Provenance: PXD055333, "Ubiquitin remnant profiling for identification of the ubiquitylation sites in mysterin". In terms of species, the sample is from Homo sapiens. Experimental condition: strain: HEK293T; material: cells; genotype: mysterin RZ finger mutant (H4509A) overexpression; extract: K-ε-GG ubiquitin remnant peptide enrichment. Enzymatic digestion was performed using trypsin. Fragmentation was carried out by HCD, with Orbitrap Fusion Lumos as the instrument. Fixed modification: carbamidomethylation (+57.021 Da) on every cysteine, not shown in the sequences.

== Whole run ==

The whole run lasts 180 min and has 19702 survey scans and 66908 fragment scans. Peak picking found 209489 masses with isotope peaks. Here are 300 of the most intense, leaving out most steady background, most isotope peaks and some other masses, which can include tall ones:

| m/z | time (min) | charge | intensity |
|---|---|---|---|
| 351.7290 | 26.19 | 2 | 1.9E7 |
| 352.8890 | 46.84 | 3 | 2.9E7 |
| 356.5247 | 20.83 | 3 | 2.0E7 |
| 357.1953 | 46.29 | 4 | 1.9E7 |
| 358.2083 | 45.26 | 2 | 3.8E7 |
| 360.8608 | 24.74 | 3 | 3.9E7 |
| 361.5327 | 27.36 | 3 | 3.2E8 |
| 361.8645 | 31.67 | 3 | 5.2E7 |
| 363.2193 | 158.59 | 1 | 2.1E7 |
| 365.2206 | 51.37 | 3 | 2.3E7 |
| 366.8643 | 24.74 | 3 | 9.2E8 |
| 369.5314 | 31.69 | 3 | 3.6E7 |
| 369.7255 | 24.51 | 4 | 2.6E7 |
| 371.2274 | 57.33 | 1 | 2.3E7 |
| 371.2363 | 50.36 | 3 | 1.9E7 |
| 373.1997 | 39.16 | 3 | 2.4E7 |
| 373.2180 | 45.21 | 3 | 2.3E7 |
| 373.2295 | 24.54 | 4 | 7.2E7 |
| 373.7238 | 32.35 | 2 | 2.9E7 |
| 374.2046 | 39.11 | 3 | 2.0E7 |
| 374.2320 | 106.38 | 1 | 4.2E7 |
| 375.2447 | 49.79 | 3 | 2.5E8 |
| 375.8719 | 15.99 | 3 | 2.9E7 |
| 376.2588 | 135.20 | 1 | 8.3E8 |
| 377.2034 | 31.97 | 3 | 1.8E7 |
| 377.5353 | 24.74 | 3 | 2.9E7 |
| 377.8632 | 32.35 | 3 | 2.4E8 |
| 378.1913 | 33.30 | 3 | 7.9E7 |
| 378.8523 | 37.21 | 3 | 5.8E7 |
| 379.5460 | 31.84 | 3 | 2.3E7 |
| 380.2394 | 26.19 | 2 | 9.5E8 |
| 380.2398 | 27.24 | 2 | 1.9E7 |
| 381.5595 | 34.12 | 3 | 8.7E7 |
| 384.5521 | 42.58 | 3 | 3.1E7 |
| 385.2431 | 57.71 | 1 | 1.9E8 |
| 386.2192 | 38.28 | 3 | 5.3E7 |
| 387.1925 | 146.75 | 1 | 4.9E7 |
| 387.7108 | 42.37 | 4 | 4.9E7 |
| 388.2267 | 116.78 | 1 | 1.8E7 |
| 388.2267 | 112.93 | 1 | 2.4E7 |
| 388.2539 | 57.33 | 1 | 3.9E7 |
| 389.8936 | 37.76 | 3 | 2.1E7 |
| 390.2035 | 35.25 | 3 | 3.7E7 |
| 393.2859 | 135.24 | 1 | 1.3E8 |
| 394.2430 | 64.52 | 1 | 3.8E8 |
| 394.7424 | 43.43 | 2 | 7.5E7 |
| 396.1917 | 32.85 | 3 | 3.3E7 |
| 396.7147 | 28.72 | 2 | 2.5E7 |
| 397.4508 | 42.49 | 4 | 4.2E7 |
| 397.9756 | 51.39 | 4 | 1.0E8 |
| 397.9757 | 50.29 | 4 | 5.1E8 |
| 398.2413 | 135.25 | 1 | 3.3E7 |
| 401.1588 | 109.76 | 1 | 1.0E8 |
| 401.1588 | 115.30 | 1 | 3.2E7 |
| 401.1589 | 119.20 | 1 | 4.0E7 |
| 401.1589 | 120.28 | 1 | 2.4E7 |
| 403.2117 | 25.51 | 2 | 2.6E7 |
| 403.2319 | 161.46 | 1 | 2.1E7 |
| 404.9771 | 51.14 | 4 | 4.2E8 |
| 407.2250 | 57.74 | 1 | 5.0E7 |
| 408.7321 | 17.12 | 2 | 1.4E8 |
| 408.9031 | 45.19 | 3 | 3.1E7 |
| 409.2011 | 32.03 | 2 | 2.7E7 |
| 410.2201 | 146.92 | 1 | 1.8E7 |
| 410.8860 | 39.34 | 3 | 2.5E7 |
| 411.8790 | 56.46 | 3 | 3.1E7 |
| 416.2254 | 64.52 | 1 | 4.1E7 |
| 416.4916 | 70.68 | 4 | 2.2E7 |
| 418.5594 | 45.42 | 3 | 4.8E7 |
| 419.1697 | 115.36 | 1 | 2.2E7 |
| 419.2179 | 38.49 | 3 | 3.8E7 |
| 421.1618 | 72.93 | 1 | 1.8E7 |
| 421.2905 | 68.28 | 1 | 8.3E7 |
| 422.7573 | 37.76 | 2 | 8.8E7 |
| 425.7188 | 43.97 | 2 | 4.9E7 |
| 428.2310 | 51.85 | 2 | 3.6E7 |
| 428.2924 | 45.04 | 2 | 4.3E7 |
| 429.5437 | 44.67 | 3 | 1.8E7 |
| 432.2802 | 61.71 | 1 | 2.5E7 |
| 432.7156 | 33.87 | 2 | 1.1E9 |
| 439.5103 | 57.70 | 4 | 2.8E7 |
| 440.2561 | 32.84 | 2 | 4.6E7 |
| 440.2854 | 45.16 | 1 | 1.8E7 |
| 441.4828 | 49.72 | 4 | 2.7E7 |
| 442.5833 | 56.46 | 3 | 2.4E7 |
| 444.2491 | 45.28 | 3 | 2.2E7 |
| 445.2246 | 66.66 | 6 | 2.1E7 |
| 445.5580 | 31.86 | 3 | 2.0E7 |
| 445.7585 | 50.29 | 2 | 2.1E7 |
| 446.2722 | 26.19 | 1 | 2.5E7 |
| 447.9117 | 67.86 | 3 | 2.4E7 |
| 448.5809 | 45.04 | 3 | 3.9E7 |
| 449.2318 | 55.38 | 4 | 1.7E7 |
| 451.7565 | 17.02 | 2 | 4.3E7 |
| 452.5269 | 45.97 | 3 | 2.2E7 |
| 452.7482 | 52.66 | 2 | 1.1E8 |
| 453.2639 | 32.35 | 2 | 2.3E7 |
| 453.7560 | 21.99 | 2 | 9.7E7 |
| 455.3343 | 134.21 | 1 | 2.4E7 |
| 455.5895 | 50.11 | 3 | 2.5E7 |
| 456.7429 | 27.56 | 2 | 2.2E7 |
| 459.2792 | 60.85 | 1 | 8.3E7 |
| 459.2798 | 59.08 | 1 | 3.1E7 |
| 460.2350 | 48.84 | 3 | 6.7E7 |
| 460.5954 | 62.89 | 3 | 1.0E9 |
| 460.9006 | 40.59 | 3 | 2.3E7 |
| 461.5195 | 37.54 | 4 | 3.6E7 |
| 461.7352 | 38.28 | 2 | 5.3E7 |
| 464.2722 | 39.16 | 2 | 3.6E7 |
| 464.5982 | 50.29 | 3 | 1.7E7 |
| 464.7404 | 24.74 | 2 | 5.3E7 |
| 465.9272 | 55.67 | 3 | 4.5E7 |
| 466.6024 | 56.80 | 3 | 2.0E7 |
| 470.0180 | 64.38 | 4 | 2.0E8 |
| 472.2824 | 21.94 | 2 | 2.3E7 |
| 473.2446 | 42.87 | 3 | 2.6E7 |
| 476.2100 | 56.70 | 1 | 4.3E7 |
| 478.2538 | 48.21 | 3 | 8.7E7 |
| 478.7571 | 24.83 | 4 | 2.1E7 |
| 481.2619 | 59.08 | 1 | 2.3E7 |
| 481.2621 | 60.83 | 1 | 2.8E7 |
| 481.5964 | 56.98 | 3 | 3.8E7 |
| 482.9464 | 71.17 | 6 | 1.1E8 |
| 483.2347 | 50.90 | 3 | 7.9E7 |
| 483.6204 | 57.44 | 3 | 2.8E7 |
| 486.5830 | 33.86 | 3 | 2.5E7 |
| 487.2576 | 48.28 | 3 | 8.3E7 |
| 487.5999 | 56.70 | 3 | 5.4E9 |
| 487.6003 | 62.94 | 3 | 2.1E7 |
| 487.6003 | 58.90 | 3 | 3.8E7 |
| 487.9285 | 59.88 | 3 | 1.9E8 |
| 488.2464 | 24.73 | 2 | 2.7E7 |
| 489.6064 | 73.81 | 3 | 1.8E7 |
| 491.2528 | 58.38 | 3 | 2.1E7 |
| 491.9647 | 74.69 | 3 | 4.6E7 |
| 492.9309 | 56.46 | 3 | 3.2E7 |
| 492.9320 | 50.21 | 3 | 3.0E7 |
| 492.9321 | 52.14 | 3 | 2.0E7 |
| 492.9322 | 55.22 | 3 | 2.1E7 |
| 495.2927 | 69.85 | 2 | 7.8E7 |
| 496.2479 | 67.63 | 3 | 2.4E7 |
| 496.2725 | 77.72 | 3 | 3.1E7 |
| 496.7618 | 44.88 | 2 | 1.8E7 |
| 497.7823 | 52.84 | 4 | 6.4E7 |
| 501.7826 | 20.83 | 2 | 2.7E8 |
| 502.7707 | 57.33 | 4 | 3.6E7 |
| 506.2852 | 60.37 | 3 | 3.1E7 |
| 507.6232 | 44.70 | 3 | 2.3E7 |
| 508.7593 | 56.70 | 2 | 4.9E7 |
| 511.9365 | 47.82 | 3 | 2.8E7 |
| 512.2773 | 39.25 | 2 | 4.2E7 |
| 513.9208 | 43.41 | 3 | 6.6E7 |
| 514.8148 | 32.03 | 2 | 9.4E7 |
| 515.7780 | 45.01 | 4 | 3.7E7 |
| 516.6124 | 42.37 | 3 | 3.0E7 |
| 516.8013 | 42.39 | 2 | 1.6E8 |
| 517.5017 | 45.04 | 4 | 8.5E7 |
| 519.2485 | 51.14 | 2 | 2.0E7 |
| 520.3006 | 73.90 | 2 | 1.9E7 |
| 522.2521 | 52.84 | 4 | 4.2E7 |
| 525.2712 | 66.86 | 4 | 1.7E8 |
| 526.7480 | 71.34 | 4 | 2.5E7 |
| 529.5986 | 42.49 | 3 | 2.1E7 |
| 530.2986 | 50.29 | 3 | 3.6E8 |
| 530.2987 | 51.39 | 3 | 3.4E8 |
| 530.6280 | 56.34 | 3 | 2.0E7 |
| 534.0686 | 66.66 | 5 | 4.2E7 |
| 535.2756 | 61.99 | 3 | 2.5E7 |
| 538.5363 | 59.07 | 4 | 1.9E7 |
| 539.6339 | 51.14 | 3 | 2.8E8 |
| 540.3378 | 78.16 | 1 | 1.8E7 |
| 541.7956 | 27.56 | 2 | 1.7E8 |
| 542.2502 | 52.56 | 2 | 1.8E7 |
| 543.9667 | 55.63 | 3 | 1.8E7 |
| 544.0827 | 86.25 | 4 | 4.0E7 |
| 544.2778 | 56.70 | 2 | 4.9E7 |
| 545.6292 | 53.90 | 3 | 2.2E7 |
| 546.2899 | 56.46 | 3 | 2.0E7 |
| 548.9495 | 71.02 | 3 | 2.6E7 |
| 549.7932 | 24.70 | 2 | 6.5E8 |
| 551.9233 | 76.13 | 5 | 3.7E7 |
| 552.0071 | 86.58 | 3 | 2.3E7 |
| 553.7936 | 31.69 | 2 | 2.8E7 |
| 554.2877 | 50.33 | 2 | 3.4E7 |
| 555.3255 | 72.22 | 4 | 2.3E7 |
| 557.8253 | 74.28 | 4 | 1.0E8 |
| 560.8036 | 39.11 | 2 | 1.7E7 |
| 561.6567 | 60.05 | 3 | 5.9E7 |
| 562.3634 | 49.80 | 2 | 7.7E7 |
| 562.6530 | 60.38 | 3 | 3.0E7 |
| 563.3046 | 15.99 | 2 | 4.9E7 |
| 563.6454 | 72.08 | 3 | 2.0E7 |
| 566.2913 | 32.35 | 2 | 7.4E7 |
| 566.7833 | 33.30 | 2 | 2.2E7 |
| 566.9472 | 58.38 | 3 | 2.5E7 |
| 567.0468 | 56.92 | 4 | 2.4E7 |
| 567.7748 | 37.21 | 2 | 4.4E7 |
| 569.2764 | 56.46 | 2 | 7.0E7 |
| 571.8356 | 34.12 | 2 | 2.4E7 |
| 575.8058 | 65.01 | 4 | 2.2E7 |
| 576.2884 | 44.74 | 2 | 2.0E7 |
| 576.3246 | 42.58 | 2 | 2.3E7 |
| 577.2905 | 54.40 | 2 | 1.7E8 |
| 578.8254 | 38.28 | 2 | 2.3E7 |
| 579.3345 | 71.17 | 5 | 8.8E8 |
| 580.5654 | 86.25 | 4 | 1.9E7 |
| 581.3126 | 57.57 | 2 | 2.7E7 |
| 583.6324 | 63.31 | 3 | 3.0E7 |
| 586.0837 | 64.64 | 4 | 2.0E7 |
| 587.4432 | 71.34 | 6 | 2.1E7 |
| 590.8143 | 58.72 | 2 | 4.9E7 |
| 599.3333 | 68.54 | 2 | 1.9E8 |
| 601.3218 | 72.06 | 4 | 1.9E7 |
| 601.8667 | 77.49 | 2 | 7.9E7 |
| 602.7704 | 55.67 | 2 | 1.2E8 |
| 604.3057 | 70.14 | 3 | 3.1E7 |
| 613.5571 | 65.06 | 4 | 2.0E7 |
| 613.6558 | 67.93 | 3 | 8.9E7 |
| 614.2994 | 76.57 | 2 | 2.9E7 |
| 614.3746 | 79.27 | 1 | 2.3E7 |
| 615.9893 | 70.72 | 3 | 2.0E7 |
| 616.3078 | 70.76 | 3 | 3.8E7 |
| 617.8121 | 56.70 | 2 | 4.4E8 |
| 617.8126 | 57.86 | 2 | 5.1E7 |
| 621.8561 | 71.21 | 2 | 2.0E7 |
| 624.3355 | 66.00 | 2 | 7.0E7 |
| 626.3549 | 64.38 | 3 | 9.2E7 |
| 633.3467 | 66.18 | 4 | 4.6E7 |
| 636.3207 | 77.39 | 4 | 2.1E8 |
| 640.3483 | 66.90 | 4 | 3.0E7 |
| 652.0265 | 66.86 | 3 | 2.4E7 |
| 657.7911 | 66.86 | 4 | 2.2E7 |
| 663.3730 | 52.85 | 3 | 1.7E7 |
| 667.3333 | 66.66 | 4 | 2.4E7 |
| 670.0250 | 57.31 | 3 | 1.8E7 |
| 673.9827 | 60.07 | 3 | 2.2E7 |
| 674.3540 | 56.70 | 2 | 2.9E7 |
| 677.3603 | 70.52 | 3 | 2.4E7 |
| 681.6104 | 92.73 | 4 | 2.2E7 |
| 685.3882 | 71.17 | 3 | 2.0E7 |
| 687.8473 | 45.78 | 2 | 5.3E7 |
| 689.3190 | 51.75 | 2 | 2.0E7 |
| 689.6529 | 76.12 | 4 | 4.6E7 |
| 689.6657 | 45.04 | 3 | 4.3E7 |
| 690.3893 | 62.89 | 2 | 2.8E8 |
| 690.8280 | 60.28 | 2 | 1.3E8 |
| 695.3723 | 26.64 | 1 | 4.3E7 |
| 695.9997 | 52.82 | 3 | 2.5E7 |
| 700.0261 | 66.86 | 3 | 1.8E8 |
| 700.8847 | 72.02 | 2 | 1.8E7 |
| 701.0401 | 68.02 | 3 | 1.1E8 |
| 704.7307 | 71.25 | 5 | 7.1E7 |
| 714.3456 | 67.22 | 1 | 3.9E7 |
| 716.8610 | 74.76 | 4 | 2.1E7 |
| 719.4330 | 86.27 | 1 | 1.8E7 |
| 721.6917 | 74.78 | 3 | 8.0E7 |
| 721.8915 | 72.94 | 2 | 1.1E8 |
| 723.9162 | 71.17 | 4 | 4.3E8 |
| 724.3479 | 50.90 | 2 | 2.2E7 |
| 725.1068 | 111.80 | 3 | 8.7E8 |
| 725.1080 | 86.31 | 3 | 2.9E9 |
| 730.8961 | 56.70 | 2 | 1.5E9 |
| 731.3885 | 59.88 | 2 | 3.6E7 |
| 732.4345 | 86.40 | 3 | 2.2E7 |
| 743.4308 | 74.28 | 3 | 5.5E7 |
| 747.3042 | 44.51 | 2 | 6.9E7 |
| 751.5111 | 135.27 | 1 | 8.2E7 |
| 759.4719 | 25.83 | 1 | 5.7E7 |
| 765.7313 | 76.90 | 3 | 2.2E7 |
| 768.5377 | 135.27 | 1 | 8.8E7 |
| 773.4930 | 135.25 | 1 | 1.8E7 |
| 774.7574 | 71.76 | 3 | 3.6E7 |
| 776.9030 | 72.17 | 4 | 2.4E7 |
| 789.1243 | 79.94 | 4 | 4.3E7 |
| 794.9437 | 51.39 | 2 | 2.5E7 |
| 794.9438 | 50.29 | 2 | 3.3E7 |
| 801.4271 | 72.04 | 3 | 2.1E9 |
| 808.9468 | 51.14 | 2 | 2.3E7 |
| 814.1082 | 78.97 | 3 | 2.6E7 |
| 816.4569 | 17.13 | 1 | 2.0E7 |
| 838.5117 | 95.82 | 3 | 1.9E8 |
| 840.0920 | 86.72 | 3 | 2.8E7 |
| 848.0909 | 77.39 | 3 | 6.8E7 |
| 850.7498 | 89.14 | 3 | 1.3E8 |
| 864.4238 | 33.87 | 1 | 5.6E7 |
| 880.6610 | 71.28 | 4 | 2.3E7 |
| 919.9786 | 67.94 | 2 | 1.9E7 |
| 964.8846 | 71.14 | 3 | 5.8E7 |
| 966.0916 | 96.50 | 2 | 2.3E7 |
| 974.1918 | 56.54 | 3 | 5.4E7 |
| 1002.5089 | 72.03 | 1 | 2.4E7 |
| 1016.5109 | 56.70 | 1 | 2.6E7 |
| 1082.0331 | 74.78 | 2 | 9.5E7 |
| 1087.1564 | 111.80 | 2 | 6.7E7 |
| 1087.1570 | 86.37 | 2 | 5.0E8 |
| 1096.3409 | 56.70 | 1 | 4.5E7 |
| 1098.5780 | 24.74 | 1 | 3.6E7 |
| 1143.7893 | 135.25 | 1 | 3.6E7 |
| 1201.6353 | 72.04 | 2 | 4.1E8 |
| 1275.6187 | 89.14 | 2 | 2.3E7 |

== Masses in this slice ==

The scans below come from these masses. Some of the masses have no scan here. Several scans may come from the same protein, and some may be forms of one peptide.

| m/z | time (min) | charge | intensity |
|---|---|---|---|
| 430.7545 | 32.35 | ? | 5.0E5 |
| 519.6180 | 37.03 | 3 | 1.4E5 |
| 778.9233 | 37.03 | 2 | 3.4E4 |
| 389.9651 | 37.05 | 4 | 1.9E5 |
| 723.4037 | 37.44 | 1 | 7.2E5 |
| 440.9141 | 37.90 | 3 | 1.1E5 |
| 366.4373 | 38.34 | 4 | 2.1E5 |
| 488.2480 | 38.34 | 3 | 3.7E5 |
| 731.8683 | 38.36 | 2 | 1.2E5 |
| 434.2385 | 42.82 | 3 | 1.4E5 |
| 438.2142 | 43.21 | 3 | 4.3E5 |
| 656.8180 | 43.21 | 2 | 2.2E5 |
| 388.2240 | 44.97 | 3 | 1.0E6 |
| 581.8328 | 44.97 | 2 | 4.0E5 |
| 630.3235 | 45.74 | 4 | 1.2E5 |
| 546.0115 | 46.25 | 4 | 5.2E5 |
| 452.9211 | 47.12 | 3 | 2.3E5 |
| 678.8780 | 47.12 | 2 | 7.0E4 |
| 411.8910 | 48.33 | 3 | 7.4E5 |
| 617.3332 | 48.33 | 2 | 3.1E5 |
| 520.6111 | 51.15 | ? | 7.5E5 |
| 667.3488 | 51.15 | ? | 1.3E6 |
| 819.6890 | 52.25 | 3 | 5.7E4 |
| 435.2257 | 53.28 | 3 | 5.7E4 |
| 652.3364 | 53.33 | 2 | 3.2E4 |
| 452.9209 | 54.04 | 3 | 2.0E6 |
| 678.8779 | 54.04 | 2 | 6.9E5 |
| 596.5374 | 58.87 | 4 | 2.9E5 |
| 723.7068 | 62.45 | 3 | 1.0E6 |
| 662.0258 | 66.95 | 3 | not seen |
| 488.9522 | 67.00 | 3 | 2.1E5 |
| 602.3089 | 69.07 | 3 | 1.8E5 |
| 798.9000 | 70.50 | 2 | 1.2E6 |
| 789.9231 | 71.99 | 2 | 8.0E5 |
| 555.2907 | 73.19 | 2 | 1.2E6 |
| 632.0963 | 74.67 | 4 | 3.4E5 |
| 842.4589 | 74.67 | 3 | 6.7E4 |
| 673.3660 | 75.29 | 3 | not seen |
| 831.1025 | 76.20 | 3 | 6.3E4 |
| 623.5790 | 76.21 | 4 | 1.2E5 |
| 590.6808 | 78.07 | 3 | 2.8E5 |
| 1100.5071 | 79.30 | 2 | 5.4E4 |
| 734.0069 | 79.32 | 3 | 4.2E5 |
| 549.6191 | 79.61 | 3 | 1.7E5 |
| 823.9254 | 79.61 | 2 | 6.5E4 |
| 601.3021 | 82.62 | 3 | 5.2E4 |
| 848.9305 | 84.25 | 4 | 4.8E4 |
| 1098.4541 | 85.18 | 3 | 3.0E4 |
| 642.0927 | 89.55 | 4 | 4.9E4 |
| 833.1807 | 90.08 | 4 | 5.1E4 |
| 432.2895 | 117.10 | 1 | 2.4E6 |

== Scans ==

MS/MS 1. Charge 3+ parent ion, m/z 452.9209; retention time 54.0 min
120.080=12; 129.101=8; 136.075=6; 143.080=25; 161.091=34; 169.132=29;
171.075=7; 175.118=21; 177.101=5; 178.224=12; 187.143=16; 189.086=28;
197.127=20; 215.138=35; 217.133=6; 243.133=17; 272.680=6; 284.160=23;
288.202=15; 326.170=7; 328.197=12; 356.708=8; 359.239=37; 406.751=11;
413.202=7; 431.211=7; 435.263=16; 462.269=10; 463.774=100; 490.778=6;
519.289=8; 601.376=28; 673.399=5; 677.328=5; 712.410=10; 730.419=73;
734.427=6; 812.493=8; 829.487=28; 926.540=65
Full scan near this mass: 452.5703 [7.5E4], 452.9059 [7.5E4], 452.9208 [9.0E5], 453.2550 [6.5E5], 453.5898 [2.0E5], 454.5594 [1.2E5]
Fragment ions: 175.118 y1 +R, 288.202 y2 +L, 359.239 y3 +A, 601.376 y4 +K(gg), 730.419 y5 +E, 829.487 y6 +V, 926.540 y7 +P, 463.774 y7++, 189.086 b2 +ST, 431.211 b4 +LE, 712.410 y5-H2O, 356.708 y5-H2O++, 519.289 y8-H2O++, 171.075 b2-H2O, 284.160 b3-H2O, 413.202 b4-H2O, 161.091 a2, 169.132 internal PV-CO, 187.143 internal TL-CO, 197.127 internal PV, 215.138 internal TL, 243.133 internal LE, 326.170 internal EPV
Best candidate: STLEPVEK(gg)ALR
ID confidence: 0.99
Other possibilities: nothing close

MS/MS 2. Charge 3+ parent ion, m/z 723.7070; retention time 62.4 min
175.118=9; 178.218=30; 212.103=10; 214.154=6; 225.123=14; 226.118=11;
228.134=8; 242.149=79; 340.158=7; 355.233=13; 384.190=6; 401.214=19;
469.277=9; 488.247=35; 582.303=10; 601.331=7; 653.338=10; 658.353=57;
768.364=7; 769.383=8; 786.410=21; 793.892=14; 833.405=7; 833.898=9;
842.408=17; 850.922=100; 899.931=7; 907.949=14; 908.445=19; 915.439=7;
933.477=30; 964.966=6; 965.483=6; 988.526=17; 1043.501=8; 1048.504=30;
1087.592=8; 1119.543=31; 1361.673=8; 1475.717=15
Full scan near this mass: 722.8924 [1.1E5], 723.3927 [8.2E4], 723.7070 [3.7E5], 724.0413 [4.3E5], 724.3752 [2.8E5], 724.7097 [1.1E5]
Fragment ions: 175.118 y1 +R, 401.214 y3 +PE, 488.247 y4 +S, 601.331 y5 +I, 658.353 y6 +G, 786.410 y7 +Q, 933.477 y8 +F, 1048.504 y9 +D, 1119.543 y10 +A, 1361.673 y11 +K(gg), 1475.717 y12 +N, 850.922 y14++ +PQ, 907.949 y15++ +N, 242.149 b2 +IQ, 355.233 b3 +I, 469.277 b4 +N, 384.190 y3-NH3, 769.383 y7-NH3, 842.408 y14-NH3++, 225.123 b2-NH3, 214.154 a2, 212.103 internal NP, 226.118 internal PQ, 228.134 internal IN, 582.303 internal PQNK(gg), 653.338 internal PQNK(gg)A, 768.364 internal PQNK(gg)AD, 908.445 y15++ isotope
Best candidate: IQINPQNK(gg)ADFQGISPER
ID confidence: 0.99
Other possibilities: nothing close

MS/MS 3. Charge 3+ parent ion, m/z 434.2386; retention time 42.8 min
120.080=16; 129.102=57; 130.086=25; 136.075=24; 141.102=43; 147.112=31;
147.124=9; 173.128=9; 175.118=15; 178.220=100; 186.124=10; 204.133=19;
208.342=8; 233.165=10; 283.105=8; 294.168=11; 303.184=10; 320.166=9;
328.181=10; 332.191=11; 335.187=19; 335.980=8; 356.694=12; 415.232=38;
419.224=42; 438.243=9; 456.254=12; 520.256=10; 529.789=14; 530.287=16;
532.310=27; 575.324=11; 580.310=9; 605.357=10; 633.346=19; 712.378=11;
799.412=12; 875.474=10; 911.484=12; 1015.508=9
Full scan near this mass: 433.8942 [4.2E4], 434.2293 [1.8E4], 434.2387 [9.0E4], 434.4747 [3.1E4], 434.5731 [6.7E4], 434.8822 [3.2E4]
Fragment ions: 147.112 y1 +K, 204.133 y2 +G, 332.191 y4 +GA, 419.224 y5 +S, 532.310 y6 +L, 335.187 y7++ +H, 911.484 y9 +LE, 456.254 y9++, 529.789 y10++ +F, 129.102 y1-H2O, 130.086 y1-NH3, 186.124 y2-H2O, 120.080 immonium F, 530.287 y10++ isotope
Best candidate: K(gg)FLEHLSGAGK
ID confidence: 0.99
Other possibilities: nothing close

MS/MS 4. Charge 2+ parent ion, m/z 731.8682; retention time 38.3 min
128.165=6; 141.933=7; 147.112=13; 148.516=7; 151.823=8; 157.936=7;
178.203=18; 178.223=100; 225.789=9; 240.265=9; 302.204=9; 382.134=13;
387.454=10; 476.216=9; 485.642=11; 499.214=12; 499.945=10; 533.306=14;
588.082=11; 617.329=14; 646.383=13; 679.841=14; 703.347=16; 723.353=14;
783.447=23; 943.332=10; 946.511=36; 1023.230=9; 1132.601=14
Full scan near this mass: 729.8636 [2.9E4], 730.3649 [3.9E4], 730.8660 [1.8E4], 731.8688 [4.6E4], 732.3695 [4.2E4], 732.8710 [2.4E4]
Fragment ions: 147.112 y1 +K, 533.306 y4 +SGK(gg), 646.383 y5 +I, 783.447 y6 +H, 946.511 y7 +Y, 1132.601 y9 +SV, 617.329 y10++ +T, 499.214 b5-H2O, 723.353 prec-NH3++
Best candidate: DNTSVYHISGK(gg)K
ID confidence: 0.95
Other possibilities: nothing close

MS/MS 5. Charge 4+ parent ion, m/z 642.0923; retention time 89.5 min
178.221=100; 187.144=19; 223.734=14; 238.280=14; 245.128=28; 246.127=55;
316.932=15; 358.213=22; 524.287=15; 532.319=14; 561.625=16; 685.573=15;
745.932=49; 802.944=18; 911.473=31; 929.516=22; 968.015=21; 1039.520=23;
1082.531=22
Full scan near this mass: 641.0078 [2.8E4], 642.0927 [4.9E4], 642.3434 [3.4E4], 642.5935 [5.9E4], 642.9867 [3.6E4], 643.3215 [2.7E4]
Fragment ions: 929.516 y7, 745.932 y12++, 802.944 y13++ +N, 911.473 y15++ +GC, 968.015 y16++ +I, 246.127 a2, 358.213 internal LPF
Best candidate: CLPFIIGCNPTILHVHELYIR
ID confidence: 0.90
Other possibilities: nothing close

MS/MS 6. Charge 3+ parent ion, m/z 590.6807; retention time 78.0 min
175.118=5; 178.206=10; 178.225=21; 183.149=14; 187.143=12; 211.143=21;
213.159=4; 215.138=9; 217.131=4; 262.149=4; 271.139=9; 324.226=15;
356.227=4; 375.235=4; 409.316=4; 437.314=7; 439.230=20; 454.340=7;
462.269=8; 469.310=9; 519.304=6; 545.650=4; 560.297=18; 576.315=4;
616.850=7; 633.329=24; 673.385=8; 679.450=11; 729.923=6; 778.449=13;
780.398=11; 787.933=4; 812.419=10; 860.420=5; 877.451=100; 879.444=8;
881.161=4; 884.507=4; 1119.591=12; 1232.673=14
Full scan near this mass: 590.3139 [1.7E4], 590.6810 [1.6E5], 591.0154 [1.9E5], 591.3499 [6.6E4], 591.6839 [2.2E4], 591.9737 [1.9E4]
Fragment ions: 175.118 y1 +R, 262.149 y2 +S, 375.235 y3 +I, 462.269 y4 +S, 576.315 y5 +N, 633.329 y6 +G, 780.398 y7 +F, 877.451 y8 +P, 439.230 y8++, 1119.591 y9 +K(gg), 560.297 y9++, 1232.673 y10 +L, 673.385 y11++ +I, 729.923 y12++ +L, 778.449 y13++ +P, 519.304 y13+++, 215.138 b2 +LT, 860.420 y8-NH3, 187.143 a2, 183.149 internal PL-CO, 211.143 internal PL, 324.226 internal PLI, 356.227 internal LK(gg), 437.314 internal PLIL, 469.310 internal ILK(gg), 679.450 internal PLILK(gg)
Best candidate: LTPLILK(gg)PFGNSISR
ID confidence: 0.99
Other possibilities: nothing close

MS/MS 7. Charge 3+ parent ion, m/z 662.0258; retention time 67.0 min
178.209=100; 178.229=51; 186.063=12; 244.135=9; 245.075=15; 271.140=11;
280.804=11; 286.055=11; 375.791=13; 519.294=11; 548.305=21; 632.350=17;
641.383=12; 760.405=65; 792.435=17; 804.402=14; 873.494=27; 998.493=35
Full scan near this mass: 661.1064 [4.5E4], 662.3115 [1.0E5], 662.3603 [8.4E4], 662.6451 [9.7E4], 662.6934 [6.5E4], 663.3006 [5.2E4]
Fragment ions: 632.350 y4, 760.405 y6 +GA, 873.494 y7 +L, 998.493 b8
Best candidate: EQHIETFLILGASQK(gg)R
ID confidence: 0.90
Other possibilities: nothing close

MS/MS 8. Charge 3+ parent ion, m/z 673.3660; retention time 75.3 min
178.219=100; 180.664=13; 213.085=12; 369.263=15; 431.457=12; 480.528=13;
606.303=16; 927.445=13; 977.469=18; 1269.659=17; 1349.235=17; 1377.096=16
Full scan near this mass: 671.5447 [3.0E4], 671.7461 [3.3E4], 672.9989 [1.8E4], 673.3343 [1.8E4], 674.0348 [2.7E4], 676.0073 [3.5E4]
Fragment ions: 606.303 y5, 977.469 y8 +EEI, 369.263 b3 +RVL
Best candidate: RVLPGK(gg)YLEEIATQMR
ID confidence: 0.60
Other possibilities: nothing close

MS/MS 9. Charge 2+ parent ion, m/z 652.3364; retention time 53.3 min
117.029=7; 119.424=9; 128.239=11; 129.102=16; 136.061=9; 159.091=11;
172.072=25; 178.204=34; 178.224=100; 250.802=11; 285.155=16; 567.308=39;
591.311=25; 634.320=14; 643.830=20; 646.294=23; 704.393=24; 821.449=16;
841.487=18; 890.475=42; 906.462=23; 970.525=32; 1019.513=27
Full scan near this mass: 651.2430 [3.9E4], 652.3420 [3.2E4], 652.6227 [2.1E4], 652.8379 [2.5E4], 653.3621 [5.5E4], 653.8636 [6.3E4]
Fragment ions: 591.311 y4, 704.393 y5 +L, 890.475 y6 +W, 1019.513 y7 +E, 172.072 b2 +GN, 285.155 b3 +L, 129.102 y1-H2O, 643.830 prec-NH3++, 159.091 immonium W
Best candidate: GNLEWLDK(gg)SK
ID confidence: 0.95
Other possibilities: nothing close

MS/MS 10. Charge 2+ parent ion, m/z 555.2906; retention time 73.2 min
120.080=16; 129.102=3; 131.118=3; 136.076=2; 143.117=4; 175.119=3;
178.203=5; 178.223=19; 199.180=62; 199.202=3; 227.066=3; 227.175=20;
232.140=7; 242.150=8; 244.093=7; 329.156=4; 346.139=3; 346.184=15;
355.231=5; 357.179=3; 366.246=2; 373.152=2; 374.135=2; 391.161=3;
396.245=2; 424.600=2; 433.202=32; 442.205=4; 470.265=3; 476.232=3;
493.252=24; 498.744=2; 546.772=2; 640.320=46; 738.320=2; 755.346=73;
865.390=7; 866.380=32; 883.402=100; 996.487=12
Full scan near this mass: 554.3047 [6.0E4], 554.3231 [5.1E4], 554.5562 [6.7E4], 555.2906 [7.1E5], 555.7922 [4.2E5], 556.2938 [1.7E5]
Fragment ions: 175.119 y1 +R, 232.140 y2 +G, 346.184 y3 +N, 493.252 y4 +F, 640.320 y5 +F, 755.346 y6 +D, 883.402 y7 +Q, 442.205 y7++, 996.487 y8 +L, 498.744 y8++, 227.175 b2 +LL, 355.231 b3 +Q, 470.265 b4 +D, 329.156 y3-NH3, 738.320 y6-NH3, 865.390 y7-H2O, 866.380 y7-NH3, 433.202 y7-H2O++, 199.180 a2, 546.772 prec-NH3++, 242.150 internal LQ, 244.093 internal QD, 357.179 internal LQD, 391.161 internal QDF, 120.080 immonium F
Best candidate: LLQDFFNGR
ID confidence: 0.99
Other possibilities: nothing close

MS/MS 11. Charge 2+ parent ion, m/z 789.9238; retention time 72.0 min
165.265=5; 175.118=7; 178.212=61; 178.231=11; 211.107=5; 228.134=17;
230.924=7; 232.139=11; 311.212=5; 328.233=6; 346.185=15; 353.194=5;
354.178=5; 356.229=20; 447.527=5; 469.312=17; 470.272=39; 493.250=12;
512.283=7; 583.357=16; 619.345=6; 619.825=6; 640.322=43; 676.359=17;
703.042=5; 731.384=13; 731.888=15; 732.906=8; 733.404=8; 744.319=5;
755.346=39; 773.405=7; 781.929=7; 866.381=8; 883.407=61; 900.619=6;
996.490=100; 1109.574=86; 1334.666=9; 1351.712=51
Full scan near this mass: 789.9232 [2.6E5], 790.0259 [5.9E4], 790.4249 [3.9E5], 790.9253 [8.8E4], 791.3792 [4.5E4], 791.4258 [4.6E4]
Relative to scan 10, this peptide measures about 469.27 Da heavier. Shared peaks include that scan's y1, y2, y3, y4, y5, y6, y7 and y8.
Fragment ions: 175.118 y1 +R, 232.139 y2 +G, 346.185 y3 +N, 493.250 y4 +F, 640.322 y5 +F, 755.346 y6 +D, 883.407 y7 +Q, 996.490 y8 +L, 1109.574 y9 +L, 1351.712 y10 +K(gg), 676.359 y10++, 228.134 b2 +VQ, 470.272 b3 +K(gg), 583.357 b4 +L, 866.381 y7-NH3, 731.384 y11-H2O++, 211.107 b2-NH3, 328.233 internal K(gg)L-CO, 356.229 internal K(gg)L, 469.312 internal K(gg)LL, 731.888 y11-H2O++ isotope
Best candidate: VQK(gg)LLQDFFNGR
ID confidence: 0.99
Other possibilities: nothing close

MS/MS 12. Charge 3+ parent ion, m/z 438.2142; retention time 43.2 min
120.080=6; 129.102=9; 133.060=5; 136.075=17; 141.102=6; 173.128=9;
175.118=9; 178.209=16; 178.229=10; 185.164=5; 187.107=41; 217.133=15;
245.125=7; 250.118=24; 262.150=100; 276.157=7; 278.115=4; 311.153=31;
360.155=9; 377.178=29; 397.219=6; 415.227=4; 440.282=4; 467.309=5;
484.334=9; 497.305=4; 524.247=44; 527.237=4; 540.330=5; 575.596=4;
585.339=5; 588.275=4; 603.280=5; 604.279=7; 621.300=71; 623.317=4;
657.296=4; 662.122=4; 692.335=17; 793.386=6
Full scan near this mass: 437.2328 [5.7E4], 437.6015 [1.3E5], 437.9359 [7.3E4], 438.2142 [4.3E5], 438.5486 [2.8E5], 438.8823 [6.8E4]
Fragment ions: 175.118 y1 +R, 262.150 y2 +S, 377.178 y3 +D, 524.247 y4 +F, 793.386 y7 +TAP, 278.115 b2 +NY, 621.300 b4 +K(gg)T, 311.153 b4++, 692.335 b5 +A, 245.125 y2-NH3, 360.155 y3-NH3, 603.280 b4-H2O, 604.279 b4-NH3, 250.118 a2, 397.219 internal K(gg)TA-H2O, 415.227 internal K(gg)TA, 120.080 immonium F, 136.075 immonium Y
Best candidate: NYK(gg)TAPFDSR
ID confidence: 0.99
Other possibilities: nothing close

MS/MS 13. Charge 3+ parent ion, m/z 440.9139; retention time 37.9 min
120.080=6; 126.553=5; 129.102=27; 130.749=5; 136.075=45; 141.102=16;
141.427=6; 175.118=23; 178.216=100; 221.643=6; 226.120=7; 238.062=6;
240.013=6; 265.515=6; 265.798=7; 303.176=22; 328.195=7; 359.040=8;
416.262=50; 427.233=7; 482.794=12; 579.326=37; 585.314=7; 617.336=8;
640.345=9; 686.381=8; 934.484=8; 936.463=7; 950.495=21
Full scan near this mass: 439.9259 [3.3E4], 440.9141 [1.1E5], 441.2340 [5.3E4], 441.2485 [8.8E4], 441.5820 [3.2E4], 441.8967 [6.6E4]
Fragment ions: 175.118 y1 +R, 303.176 y2 +Q, 416.262 y3 +L, 579.326 y4 +Y, 950.495 y7 +EEL, 136.075 immonium Y
Best candidate: KK(gg)EELYLQR
ID confidence: 0.85
Other possibilities: K(gg)KEELYLQR 0.15
Too few site-determining ions to place the modification firmly.

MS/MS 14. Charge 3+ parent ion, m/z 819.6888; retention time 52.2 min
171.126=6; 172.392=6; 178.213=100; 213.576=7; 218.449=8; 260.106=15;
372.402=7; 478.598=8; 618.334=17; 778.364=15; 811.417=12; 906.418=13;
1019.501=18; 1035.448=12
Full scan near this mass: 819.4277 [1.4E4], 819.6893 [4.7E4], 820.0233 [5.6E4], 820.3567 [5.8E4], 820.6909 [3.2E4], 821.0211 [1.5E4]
Fragment ions: 618.334 y5, 778.364 y6 +C, 906.418 y7 +Q, 1019.501 y8 +L, 260.106 b2 +VC
Best candidate: VCETDGCSSEAK(gg)LQCPTCIK
ID confidence: 0.90
Other possibilities: nothing close

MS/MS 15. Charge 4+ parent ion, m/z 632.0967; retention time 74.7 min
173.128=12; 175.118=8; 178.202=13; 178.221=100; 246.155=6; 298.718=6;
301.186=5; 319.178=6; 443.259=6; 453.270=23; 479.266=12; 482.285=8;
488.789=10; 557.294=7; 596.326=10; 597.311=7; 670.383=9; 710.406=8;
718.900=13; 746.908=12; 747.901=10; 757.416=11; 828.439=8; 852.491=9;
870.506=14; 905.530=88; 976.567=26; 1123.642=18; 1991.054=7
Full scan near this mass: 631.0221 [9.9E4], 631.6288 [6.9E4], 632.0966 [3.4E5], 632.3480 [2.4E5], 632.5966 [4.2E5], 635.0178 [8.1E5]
Fragment ions: 175.118 y1 +R, 246.155 y2 +A, 482.285 y4 +HV, 596.326 y5 +N, 905.530 y8 +PVI, 453.270 y8++, 976.567 y9 +A, 488.789 y9++, 1123.642 y10 +F, 479.266 y13+++ +PTN, 746.908 y14++ +G, 828.439 y15++ +Y, 443.259 b3 +SLK(gg), 757.416 b6 +SVQ, 870.506 b7 +L, 852.491 b7-H2O, 173.128 a2
Best candidate: SLK(gg)SVQLYGPTNFAPVINHVAR
ID confidence: 0.99
Other possibilities: nothing close

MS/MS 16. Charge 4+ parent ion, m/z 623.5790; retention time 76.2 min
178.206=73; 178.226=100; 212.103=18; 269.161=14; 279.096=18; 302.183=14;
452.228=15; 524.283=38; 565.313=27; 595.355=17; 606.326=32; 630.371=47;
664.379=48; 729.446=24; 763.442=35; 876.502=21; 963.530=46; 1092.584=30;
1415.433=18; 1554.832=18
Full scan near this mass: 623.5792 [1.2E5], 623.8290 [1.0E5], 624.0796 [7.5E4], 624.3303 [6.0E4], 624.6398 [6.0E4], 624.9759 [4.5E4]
Fragment ions: 630.371 y4, 729.446 y5 +V, 876.502 y6 +F, 963.530 y7 +S, 1092.584 y8 +E, 452.228 b5, 565.313 b6 +I, 664.379 b7 +V, 763.442 b8 +V, 279.096 internal YD
Best candidate: GTHGVIVVYDVTSAESFVNVK(gg)R
ID confidence: 0.90
Other possibilities: nothing close

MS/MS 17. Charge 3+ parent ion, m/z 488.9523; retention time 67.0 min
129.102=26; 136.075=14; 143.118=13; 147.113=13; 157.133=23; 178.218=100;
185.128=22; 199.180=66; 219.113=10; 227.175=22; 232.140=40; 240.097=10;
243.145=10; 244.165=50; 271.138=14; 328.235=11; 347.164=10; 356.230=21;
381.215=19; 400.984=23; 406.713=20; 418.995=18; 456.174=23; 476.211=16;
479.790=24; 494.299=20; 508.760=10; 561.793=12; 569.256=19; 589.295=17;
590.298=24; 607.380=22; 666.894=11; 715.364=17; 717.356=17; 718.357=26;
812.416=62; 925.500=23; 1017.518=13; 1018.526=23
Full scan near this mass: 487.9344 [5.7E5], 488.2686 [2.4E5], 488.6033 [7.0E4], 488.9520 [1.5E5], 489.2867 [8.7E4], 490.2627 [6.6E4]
Fragment ions: 147.113 y1 +K, 244.165 y2 +P, 715.364 y6, 812.416 y7 +P, 406.713 y7++, 925.500 y8 +L, 185.128 b2 +LA, 129.102 y1-H2O, 157.133 a2, 456.174 internal PDDQ, 569.256 internal PDDQI
Best candidate: LAIK(gg)LPDDQIPK
ID confidence: 0.99
Other possibilities: nothing close

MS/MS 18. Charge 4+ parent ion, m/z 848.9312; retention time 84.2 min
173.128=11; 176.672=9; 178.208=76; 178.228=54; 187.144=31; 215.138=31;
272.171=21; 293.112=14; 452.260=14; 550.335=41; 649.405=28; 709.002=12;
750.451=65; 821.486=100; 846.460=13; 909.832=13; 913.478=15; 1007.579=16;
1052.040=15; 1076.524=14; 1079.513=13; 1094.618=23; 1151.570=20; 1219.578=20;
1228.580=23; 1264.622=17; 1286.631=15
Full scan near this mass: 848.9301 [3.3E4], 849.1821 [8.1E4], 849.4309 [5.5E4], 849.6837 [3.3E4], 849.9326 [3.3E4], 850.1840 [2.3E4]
Fragment ions: 550.335 y4, 649.405 y5 +V, 750.451 y6 +T, 821.486 y7 +A, 1007.579 y9 +SV, 1094.618 y10 +S, 215.138 b2 +TL, 1076.524 b18++, 1286.631 b22++, 1228.580 b21-NH3++, 187.144 a2, 293.112 internal YE
Best candidate: TLYEVKSENLGQGDK(gg)PDYFSSVATVVYLR
ID confidence: 0.50
Other possibilities: TLYEVK(gg)SENLGQGDKPDYFSSVATVVYLR 0.40
Too few site-determining ions to place the modification firmly.

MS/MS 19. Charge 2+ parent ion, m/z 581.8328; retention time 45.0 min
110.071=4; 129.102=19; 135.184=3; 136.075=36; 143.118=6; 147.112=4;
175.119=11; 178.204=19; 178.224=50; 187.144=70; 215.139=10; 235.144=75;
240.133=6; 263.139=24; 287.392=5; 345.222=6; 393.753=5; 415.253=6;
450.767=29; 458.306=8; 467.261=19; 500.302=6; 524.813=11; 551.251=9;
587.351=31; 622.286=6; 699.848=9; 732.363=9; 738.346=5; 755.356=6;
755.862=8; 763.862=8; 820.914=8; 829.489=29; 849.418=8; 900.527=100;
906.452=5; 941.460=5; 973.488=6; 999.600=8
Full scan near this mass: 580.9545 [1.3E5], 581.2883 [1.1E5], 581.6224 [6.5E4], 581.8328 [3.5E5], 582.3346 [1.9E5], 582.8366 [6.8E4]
Fragment ions: 175.119 y1 +R, 345.222 y3 +AV, 458.306 y4 +L, 587.351 y5 +E, 829.489 y6 +K(gg), 900.527 y7 +A, 450.767 y7++, 999.600 y8 +V, 500.302 y8++, 263.139 b2 +YV, 235.144 a2, 136.075 immonium Y
Best candidate: YVAK(gg)ELAVR
ID confidence: 0.99
Other possibilities: nothing close

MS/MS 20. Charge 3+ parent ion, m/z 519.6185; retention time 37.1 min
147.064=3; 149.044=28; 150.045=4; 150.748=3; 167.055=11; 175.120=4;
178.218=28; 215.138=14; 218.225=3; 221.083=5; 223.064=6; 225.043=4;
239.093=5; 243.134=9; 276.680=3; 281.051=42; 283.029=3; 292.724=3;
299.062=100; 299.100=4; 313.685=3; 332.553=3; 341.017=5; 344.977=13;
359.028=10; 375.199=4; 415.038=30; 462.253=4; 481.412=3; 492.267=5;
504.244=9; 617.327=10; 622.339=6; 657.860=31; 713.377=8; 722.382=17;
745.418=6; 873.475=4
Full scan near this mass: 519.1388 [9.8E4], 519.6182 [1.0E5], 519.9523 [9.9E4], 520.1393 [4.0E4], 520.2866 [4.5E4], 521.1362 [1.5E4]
Fragment ions: 175.120 y1 +R, 375.199 y3 +AE, 504.244 y4 +E, 617.327 y5 +L, 745.418 y6 +K, 873.475 y7 +Q, 622.339 y9++ +K(gg)Q, 657.860 y10++ +A, 722.382 y11++ +E, 243.134 b2 +LE, 492.267 y8-H2O++, 713.377 y11-H2O++, 462.253 b7-NH3++, 215.138 a2
Best candidate: LEAK(gg)QQKLEAER
ID confidence: 0.98
Other possibilities: nothing close

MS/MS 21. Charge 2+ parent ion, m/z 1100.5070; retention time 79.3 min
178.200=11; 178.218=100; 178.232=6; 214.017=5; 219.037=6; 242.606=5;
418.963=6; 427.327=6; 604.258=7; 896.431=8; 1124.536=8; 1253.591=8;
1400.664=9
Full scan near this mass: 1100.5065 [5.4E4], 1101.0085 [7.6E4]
Fragment ions: 896.431 y7, 1124.536 y9 +EV, 1253.591 y10 +E, 1400.664 y11 +F
Best candidate: DK(gg)NEQAFEEVFQNANFR
ID confidence: 0.90
Other possibilities: nothing close

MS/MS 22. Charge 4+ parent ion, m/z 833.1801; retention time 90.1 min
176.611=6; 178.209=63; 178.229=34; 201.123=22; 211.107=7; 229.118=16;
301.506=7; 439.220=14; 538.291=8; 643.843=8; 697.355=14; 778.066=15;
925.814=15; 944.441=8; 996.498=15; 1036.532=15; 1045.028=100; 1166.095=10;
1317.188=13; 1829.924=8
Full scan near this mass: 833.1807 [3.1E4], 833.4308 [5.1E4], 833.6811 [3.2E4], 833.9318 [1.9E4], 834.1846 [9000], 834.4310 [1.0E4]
Fragment ions: 996.498 y18++, 1045.028 y19++ +P, 1166.095 y20++ +K(gg), 229.118 b2 +EV, 1036.532 y19-NH3++, 211.107 b2-H2O, 439.220 b4-H2O, 538.291 b5-H2O, 201.123 a2
Best candidate: EVLDVAAGMIK(gg)PGVTTEEIDHAVHLACIAR
ID confidence: 0.60
Other possibilities: nothing close

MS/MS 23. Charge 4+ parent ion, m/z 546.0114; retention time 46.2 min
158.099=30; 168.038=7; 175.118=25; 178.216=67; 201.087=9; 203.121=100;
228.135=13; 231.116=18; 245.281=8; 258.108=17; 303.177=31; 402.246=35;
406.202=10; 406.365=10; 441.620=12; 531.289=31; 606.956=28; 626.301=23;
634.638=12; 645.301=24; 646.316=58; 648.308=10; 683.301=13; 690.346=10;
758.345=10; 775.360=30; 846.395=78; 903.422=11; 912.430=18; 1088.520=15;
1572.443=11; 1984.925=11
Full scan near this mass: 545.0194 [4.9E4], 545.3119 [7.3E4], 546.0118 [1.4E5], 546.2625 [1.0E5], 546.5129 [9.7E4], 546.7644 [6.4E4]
Fragment ions: 175.118 y1 +R, 303.177 y2 +Q, 402.246 y3 +V, 531.289 y4 +E, 646.316 y5 +D, 775.360 y6 +E, 846.395 y7 +A, 626.301 y9++ +YK(gg), 231.116 b2 +MV, 903.422 y13-NH3++, 912.430 b7-H2O, 203.121 a2, 201.087 internal EA, 228.135 internal VQ, 258.108 internal QE
Best candidate: MVQEAEK(gg)YK(gg)AEDEVQR
ID confidence: 0.70
Other possibilities: nothing close

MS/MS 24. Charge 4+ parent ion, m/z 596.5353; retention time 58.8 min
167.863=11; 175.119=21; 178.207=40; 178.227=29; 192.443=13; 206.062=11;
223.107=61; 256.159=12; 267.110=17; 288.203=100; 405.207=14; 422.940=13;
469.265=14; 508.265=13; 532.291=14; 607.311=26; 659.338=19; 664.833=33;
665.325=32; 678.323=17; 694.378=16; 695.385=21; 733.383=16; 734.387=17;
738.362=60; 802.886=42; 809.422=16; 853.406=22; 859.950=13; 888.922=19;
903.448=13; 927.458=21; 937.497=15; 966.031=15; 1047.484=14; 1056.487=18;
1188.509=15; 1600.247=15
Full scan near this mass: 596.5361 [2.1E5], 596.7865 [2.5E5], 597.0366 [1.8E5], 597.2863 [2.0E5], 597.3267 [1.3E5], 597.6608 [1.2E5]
Fragment ions: 175.119 y1 +R, 288.203 y2 +I, 694.378 y5 +KYD, 809.422 y6 +D, 405.207 y6++, 937.497 y7 +K, 469.265 y7++, 607.311 y9++ +FE, 664.833 y10++ +D, 738.362 y11++ +F, 802.886 y12++ +E, 853.406 y13++ +T, 888.922 y14++ +A, 678.323 b5, 223.107 a2
Best candidate: SYK(gg)NATEFDFEKDKYDIR
ID confidence: 0.99
Other possibilities: nothing close

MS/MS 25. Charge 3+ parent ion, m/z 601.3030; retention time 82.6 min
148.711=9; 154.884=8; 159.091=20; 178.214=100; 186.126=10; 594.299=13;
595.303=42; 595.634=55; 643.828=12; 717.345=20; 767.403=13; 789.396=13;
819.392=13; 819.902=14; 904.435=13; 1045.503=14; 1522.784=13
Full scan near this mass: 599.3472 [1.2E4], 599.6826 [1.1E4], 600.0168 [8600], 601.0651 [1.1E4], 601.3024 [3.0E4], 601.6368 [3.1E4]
Fragment ions: no assignments
Best candidate: none found

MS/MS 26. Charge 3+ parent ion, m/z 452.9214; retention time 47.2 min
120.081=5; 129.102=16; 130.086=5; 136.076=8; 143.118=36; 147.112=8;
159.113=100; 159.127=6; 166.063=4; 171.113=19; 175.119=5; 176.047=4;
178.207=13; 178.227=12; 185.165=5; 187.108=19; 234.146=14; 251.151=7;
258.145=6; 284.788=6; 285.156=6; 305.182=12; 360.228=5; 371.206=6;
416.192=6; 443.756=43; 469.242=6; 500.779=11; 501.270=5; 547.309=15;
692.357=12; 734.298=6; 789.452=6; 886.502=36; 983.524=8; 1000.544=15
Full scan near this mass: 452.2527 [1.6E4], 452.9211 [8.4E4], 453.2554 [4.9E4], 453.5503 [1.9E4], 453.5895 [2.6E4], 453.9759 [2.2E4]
Fragment ions: 147.112 y1 +K, 234.146 y2 +S, 305.182 y3 +A, 547.309 y5 +EI, 789.452 y6 +K(gg), 886.502 y7 +P, 443.756 y7++, 1000.544 y8 +N, 500.779 y8++, 187.108 b2 +SV, 258.145 b3 +A, 129.102 y1-H2O, 130.086 y1-NH3, 983.524 y8-NH3, 159.113 a2, 143.118 internal VA-CO, 171.113 internal VA, 285.156 internal AVN, 469.242 internal PK(gg)E
Best candidate: SVAVNPK(gg)EIASK
ID confidence: 0.99
Other possibilities: nothing close

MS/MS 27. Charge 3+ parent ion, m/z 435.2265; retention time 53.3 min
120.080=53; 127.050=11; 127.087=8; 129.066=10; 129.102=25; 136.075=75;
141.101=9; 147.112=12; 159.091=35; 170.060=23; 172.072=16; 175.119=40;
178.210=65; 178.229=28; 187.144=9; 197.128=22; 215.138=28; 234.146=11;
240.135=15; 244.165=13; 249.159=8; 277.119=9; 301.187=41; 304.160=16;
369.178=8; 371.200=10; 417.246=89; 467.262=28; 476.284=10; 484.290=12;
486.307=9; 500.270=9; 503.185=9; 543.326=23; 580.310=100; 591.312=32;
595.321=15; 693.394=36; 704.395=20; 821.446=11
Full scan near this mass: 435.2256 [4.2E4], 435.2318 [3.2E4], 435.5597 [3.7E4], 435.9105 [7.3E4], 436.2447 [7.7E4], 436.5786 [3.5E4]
Same neutral mass as scan 9, in a different charge state and at about the same time. The peaks in common include that scan's b2, y4 and y5.
Fragment ions: 147.112 y1 +K, 234.146 y2 +S, 476.284 y3 +K(gg), 591.312 y4 +D, 704.395 y5 +L, 172.072 b2 +GN, 129.102 y1-H2O, 159.091 immonium W
Best candidate: GNLEWLDK(gg)SK
ID confidence: 0.90
Other possibilities: nothing close

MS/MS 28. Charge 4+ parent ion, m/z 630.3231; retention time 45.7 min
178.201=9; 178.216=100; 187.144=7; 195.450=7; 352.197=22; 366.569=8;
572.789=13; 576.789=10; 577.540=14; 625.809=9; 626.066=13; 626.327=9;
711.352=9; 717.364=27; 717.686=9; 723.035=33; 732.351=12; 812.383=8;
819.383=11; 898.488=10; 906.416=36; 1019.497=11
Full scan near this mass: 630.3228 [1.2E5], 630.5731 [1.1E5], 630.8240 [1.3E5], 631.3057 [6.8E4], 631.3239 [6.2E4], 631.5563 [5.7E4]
Fragment ions: no assignments
Best candidate: unassigned

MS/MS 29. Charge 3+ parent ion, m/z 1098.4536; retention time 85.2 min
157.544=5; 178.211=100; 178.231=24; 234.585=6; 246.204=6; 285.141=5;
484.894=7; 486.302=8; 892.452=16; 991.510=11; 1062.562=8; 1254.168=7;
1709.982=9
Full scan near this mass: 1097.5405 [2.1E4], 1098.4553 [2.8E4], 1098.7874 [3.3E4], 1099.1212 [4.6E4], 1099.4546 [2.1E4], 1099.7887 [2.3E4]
Fragment ions: 892.452 y7, 991.510 y8 +V, 1062.562 y9 +A
Best candidate: AECSQCSNNESK(gg)SEMDEMAVQLDDVFR
ID confidence: 0.60
Other possibilities: nothing close

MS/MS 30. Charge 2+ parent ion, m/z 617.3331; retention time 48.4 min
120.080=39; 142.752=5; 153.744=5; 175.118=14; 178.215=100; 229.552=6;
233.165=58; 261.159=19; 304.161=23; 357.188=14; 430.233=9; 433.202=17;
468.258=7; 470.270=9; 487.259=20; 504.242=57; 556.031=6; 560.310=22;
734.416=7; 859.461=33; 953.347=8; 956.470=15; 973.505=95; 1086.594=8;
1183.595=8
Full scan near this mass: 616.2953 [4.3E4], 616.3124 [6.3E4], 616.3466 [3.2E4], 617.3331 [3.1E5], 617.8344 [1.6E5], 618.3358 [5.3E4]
Fragment ions: 175.118 y1 +R, 304.161 y2 +E, 433.202 y3 +E, 504.242 y4 +A, 859.461 y6 +K(gg)L, 430.233 y6++, 973.505 y7 +N, 487.259 y7++, 1086.594 y8 +L, 261.159 b2 +FL, 956.470 y7-NH3, 357.188 b3-H2O, 233.165 a2, 470.270 internal LNK(gg), 120.080 immonium F
Best candidate: FLNK(gg)LAEER
ID confidence: 0.99
Other possibilities: nothing close

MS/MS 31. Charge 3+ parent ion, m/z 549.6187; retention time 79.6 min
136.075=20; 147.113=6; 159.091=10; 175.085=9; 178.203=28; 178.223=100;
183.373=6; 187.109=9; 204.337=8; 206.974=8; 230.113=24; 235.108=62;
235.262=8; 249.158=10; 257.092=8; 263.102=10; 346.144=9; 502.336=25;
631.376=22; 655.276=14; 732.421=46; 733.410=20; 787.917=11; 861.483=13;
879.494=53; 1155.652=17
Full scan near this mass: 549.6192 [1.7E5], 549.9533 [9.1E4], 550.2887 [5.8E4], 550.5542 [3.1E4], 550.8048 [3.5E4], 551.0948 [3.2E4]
Fragment ions: 147.113 y1 +K, 502.336 y3 +K(gg)L, 631.376 y4 +E, 732.421 y5 +T, 879.494 y6 +F, 1155.652 y8 +YI, 263.102 b2 +DF, 655.276 b5 +TQY, 861.483 y6-H2O, 346.144 b3-H2O, 235.108 a2, 230.113 internal TQ, 136.075 immonium Y
Best candidate: DFTQYIFTEK(gg)LK
ID confidence: 0.99
Other possibilities: nothing close

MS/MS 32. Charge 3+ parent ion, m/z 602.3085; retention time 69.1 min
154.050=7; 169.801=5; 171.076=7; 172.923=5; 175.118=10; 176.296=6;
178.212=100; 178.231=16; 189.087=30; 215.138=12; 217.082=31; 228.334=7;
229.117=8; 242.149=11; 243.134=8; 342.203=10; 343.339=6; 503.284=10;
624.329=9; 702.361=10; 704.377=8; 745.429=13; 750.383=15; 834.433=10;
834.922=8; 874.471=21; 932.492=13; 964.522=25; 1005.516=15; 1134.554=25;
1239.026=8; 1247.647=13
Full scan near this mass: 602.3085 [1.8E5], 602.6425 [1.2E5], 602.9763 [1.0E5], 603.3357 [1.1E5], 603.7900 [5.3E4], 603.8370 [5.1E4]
Fragment ions: 175.118 y1 +R, 503.284 y4 +SQI, 745.429 y5 +K(gg), 874.471 y6 +E, 1005.516 y7 +M, 1134.554 y8 +E, 1247.647 y9 +L, 624.329 y9++, 217.082 b2 +SE, 189.087 a2, 342.203 internal VEL
Best candidate: SEVELLEMEK(gg)SQIR
ID confidence: 0.99
Other possibilities: nothing close

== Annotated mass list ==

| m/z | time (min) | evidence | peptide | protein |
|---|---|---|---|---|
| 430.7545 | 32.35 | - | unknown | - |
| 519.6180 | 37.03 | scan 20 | LEAK(gg)QQKLEAER | SMIM11 |
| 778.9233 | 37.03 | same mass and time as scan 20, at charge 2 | LEAK(gg)QQKLEAER | SMIM11 |
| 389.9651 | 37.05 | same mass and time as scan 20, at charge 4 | LEAK(gg)QQKLEAER | SMIM11 |
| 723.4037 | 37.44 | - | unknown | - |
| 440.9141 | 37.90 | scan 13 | KK(gg)EELYLQR (site uncertain) | SMC4 |
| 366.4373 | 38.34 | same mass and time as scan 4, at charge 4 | DNTSVYHISGK(gg)K | SMC4 |
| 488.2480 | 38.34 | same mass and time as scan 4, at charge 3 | DNTSVYHISGK(gg)K | SMC4 |
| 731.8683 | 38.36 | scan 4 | DNTSVYHISGK(gg)K | SMC4 |
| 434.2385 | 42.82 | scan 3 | K(gg)FLEHLSGAGK | PFKP |
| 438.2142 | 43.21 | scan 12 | NYK(gg)TAPFDSR | COX6B1 |
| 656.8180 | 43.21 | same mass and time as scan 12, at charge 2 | NYK(gg)TAPFDSR | COX6B1 |
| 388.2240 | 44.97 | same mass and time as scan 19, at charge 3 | YVAK(gg)ELAVR | LBR |
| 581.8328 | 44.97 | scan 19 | YVAK(gg)ELAVR | LBR |
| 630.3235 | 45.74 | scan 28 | unknown | - |
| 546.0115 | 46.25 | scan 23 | MVQEAEK(gg)YK(gg)AEDEVQR (uncertain) | HSPA1A, if the peptide is right |
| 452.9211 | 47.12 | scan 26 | SVAVNPK(gg)EIASK | SMC4 |
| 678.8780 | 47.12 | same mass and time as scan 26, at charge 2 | SVAVNPK(gg)EIASK | SMC4 |
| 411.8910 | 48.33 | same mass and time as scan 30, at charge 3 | FLNK(gg)LAEER | MATR3 |
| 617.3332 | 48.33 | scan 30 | FLNK(gg)LAEER | MATR3 |
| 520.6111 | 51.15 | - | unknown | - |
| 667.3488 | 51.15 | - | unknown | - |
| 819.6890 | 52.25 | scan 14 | VCETDGCSSEAK(gg)LQCPTCIK | METAP1 |
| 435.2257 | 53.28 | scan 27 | GNLEWLDK(gg)SK | VPS25 |
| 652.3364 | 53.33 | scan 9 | GNLEWLDK(gg)SK | VPS25 |
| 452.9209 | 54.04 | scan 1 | STLEPVEK(gg)ALR | HSPA1A (or a close relative) |
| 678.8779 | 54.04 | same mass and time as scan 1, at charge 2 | STLEPVEK(gg)ALR | HSPA1A (or a close relative) |
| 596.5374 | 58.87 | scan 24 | SYK(gg)NATEFDFEKDKYDIR | MORC3 |
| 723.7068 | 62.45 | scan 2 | IQINPQNK(gg)ADFQGISPER | DAD1 |
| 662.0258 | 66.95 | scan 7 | EQHIETFLILGASQK(gg)R | ADCY6 |
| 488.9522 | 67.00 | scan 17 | LAIK(gg)LPDDQIPK | PFKP |
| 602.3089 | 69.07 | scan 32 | SEVELLEMEK(gg)SQIR | MORC3 |
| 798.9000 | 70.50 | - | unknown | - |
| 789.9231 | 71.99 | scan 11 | VQK(gg)LLQDFFNGR | HSPA1A |
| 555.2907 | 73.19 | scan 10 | LLQDFFNGR | HSPA1A |
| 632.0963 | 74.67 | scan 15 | SLK(gg)SVQLYGPTNFAPVINHVAR | CPNE8 |
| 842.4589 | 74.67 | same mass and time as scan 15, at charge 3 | SLK(gg)SVQLYGPTNFAPVINHVAR | CPNE8 |
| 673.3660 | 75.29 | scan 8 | RVLPGK(gg)YLEEIATQMR (uncertain) | PFKP, if the peptide is right |
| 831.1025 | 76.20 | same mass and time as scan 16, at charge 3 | GTHGVIVVYDVTSAESFVNVK(gg)R | RAB35 |
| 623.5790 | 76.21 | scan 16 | GTHGVIVVYDVTSAESFVNVK(gg)R | RAB35 |
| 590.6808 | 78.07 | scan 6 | LTPLILK(gg)PFGNSISR | LBR |
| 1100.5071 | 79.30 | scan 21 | DK(gg)NEQAFEEVFQNANFR | RPA1 |
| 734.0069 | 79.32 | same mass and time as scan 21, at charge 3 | DK(gg)NEQAFEEVFQNANFR | RPA1 |
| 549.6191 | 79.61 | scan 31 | DFTQYIFTEK(gg)LK | NAF1 |
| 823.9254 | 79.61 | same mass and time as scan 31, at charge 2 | DFTQYIFTEK(gg)LK | NAF1 |
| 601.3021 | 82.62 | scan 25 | unknown | - |
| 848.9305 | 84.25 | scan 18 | TLYEVKSENLGQGDK(gg)PDYFSSVATVVYLR (site uncertain) | RPA1 |
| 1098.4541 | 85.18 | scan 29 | AECSQCSNNESK(gg)SEMDEMAVQLDDVFR (uncertain) | MORC3, if the peptide is right |
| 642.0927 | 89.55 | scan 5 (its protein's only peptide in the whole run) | CLPFIIGCNPTILHVHELYIR | BCKDK (rests on one peptide) |
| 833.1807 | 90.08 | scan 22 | EVLDVAAGMIK(gg)PGVTTEEIDHAVHLACIAR (uncertain) | METAP1, if the peptide is right |
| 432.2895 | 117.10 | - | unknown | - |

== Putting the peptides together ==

- Scans 1, 10 and 11: 3 peptides of Heat shock 70 kDa protein 1A (HSPA1A, P0DMV8). These scans cover residues 312-322 and 346-357 of its 641 residues. 1 of the peptides could also come from a close relative. Scan 23 may belong here too.
- Scans 3 and 17: 2 peptides of ATP-dependent 6-phosphofructokinase, platelet type (PFKP, Q01813). These scans cover residues 15-25 and 397-408 of its 784 residues. Scan 8 may belong here too.
- Scans 4, 13 and 26: 3 peptides of Structural maintenance of chromosomes protein 4 (SMC4, Q9NTJ3). These scans cover residues 192-203, 1098-1106 and 1274-1285 of its 1288 residues.
- Scans 6 and 19: 2 peptides of Delta(14)-sterol reductase LBR (LBR, Q14739). These scans cover residues 117-131 and 187-195 of its 615 residues.
- Scans 18 and 21: 2 peptides of Replication protein A 70 kDa DNA-binding subunit (RPA1, P27694). These scans cover residues 444-472 and 552-568 of its 616 residues.
- Scans 24 and 32: 2 peptides of MORC family CW-type zinc finger protein 3 (MORC3, Q14149). These scans cover residues 203-220 and 835-848 of its 939 residues. Scan 29 may belong here too.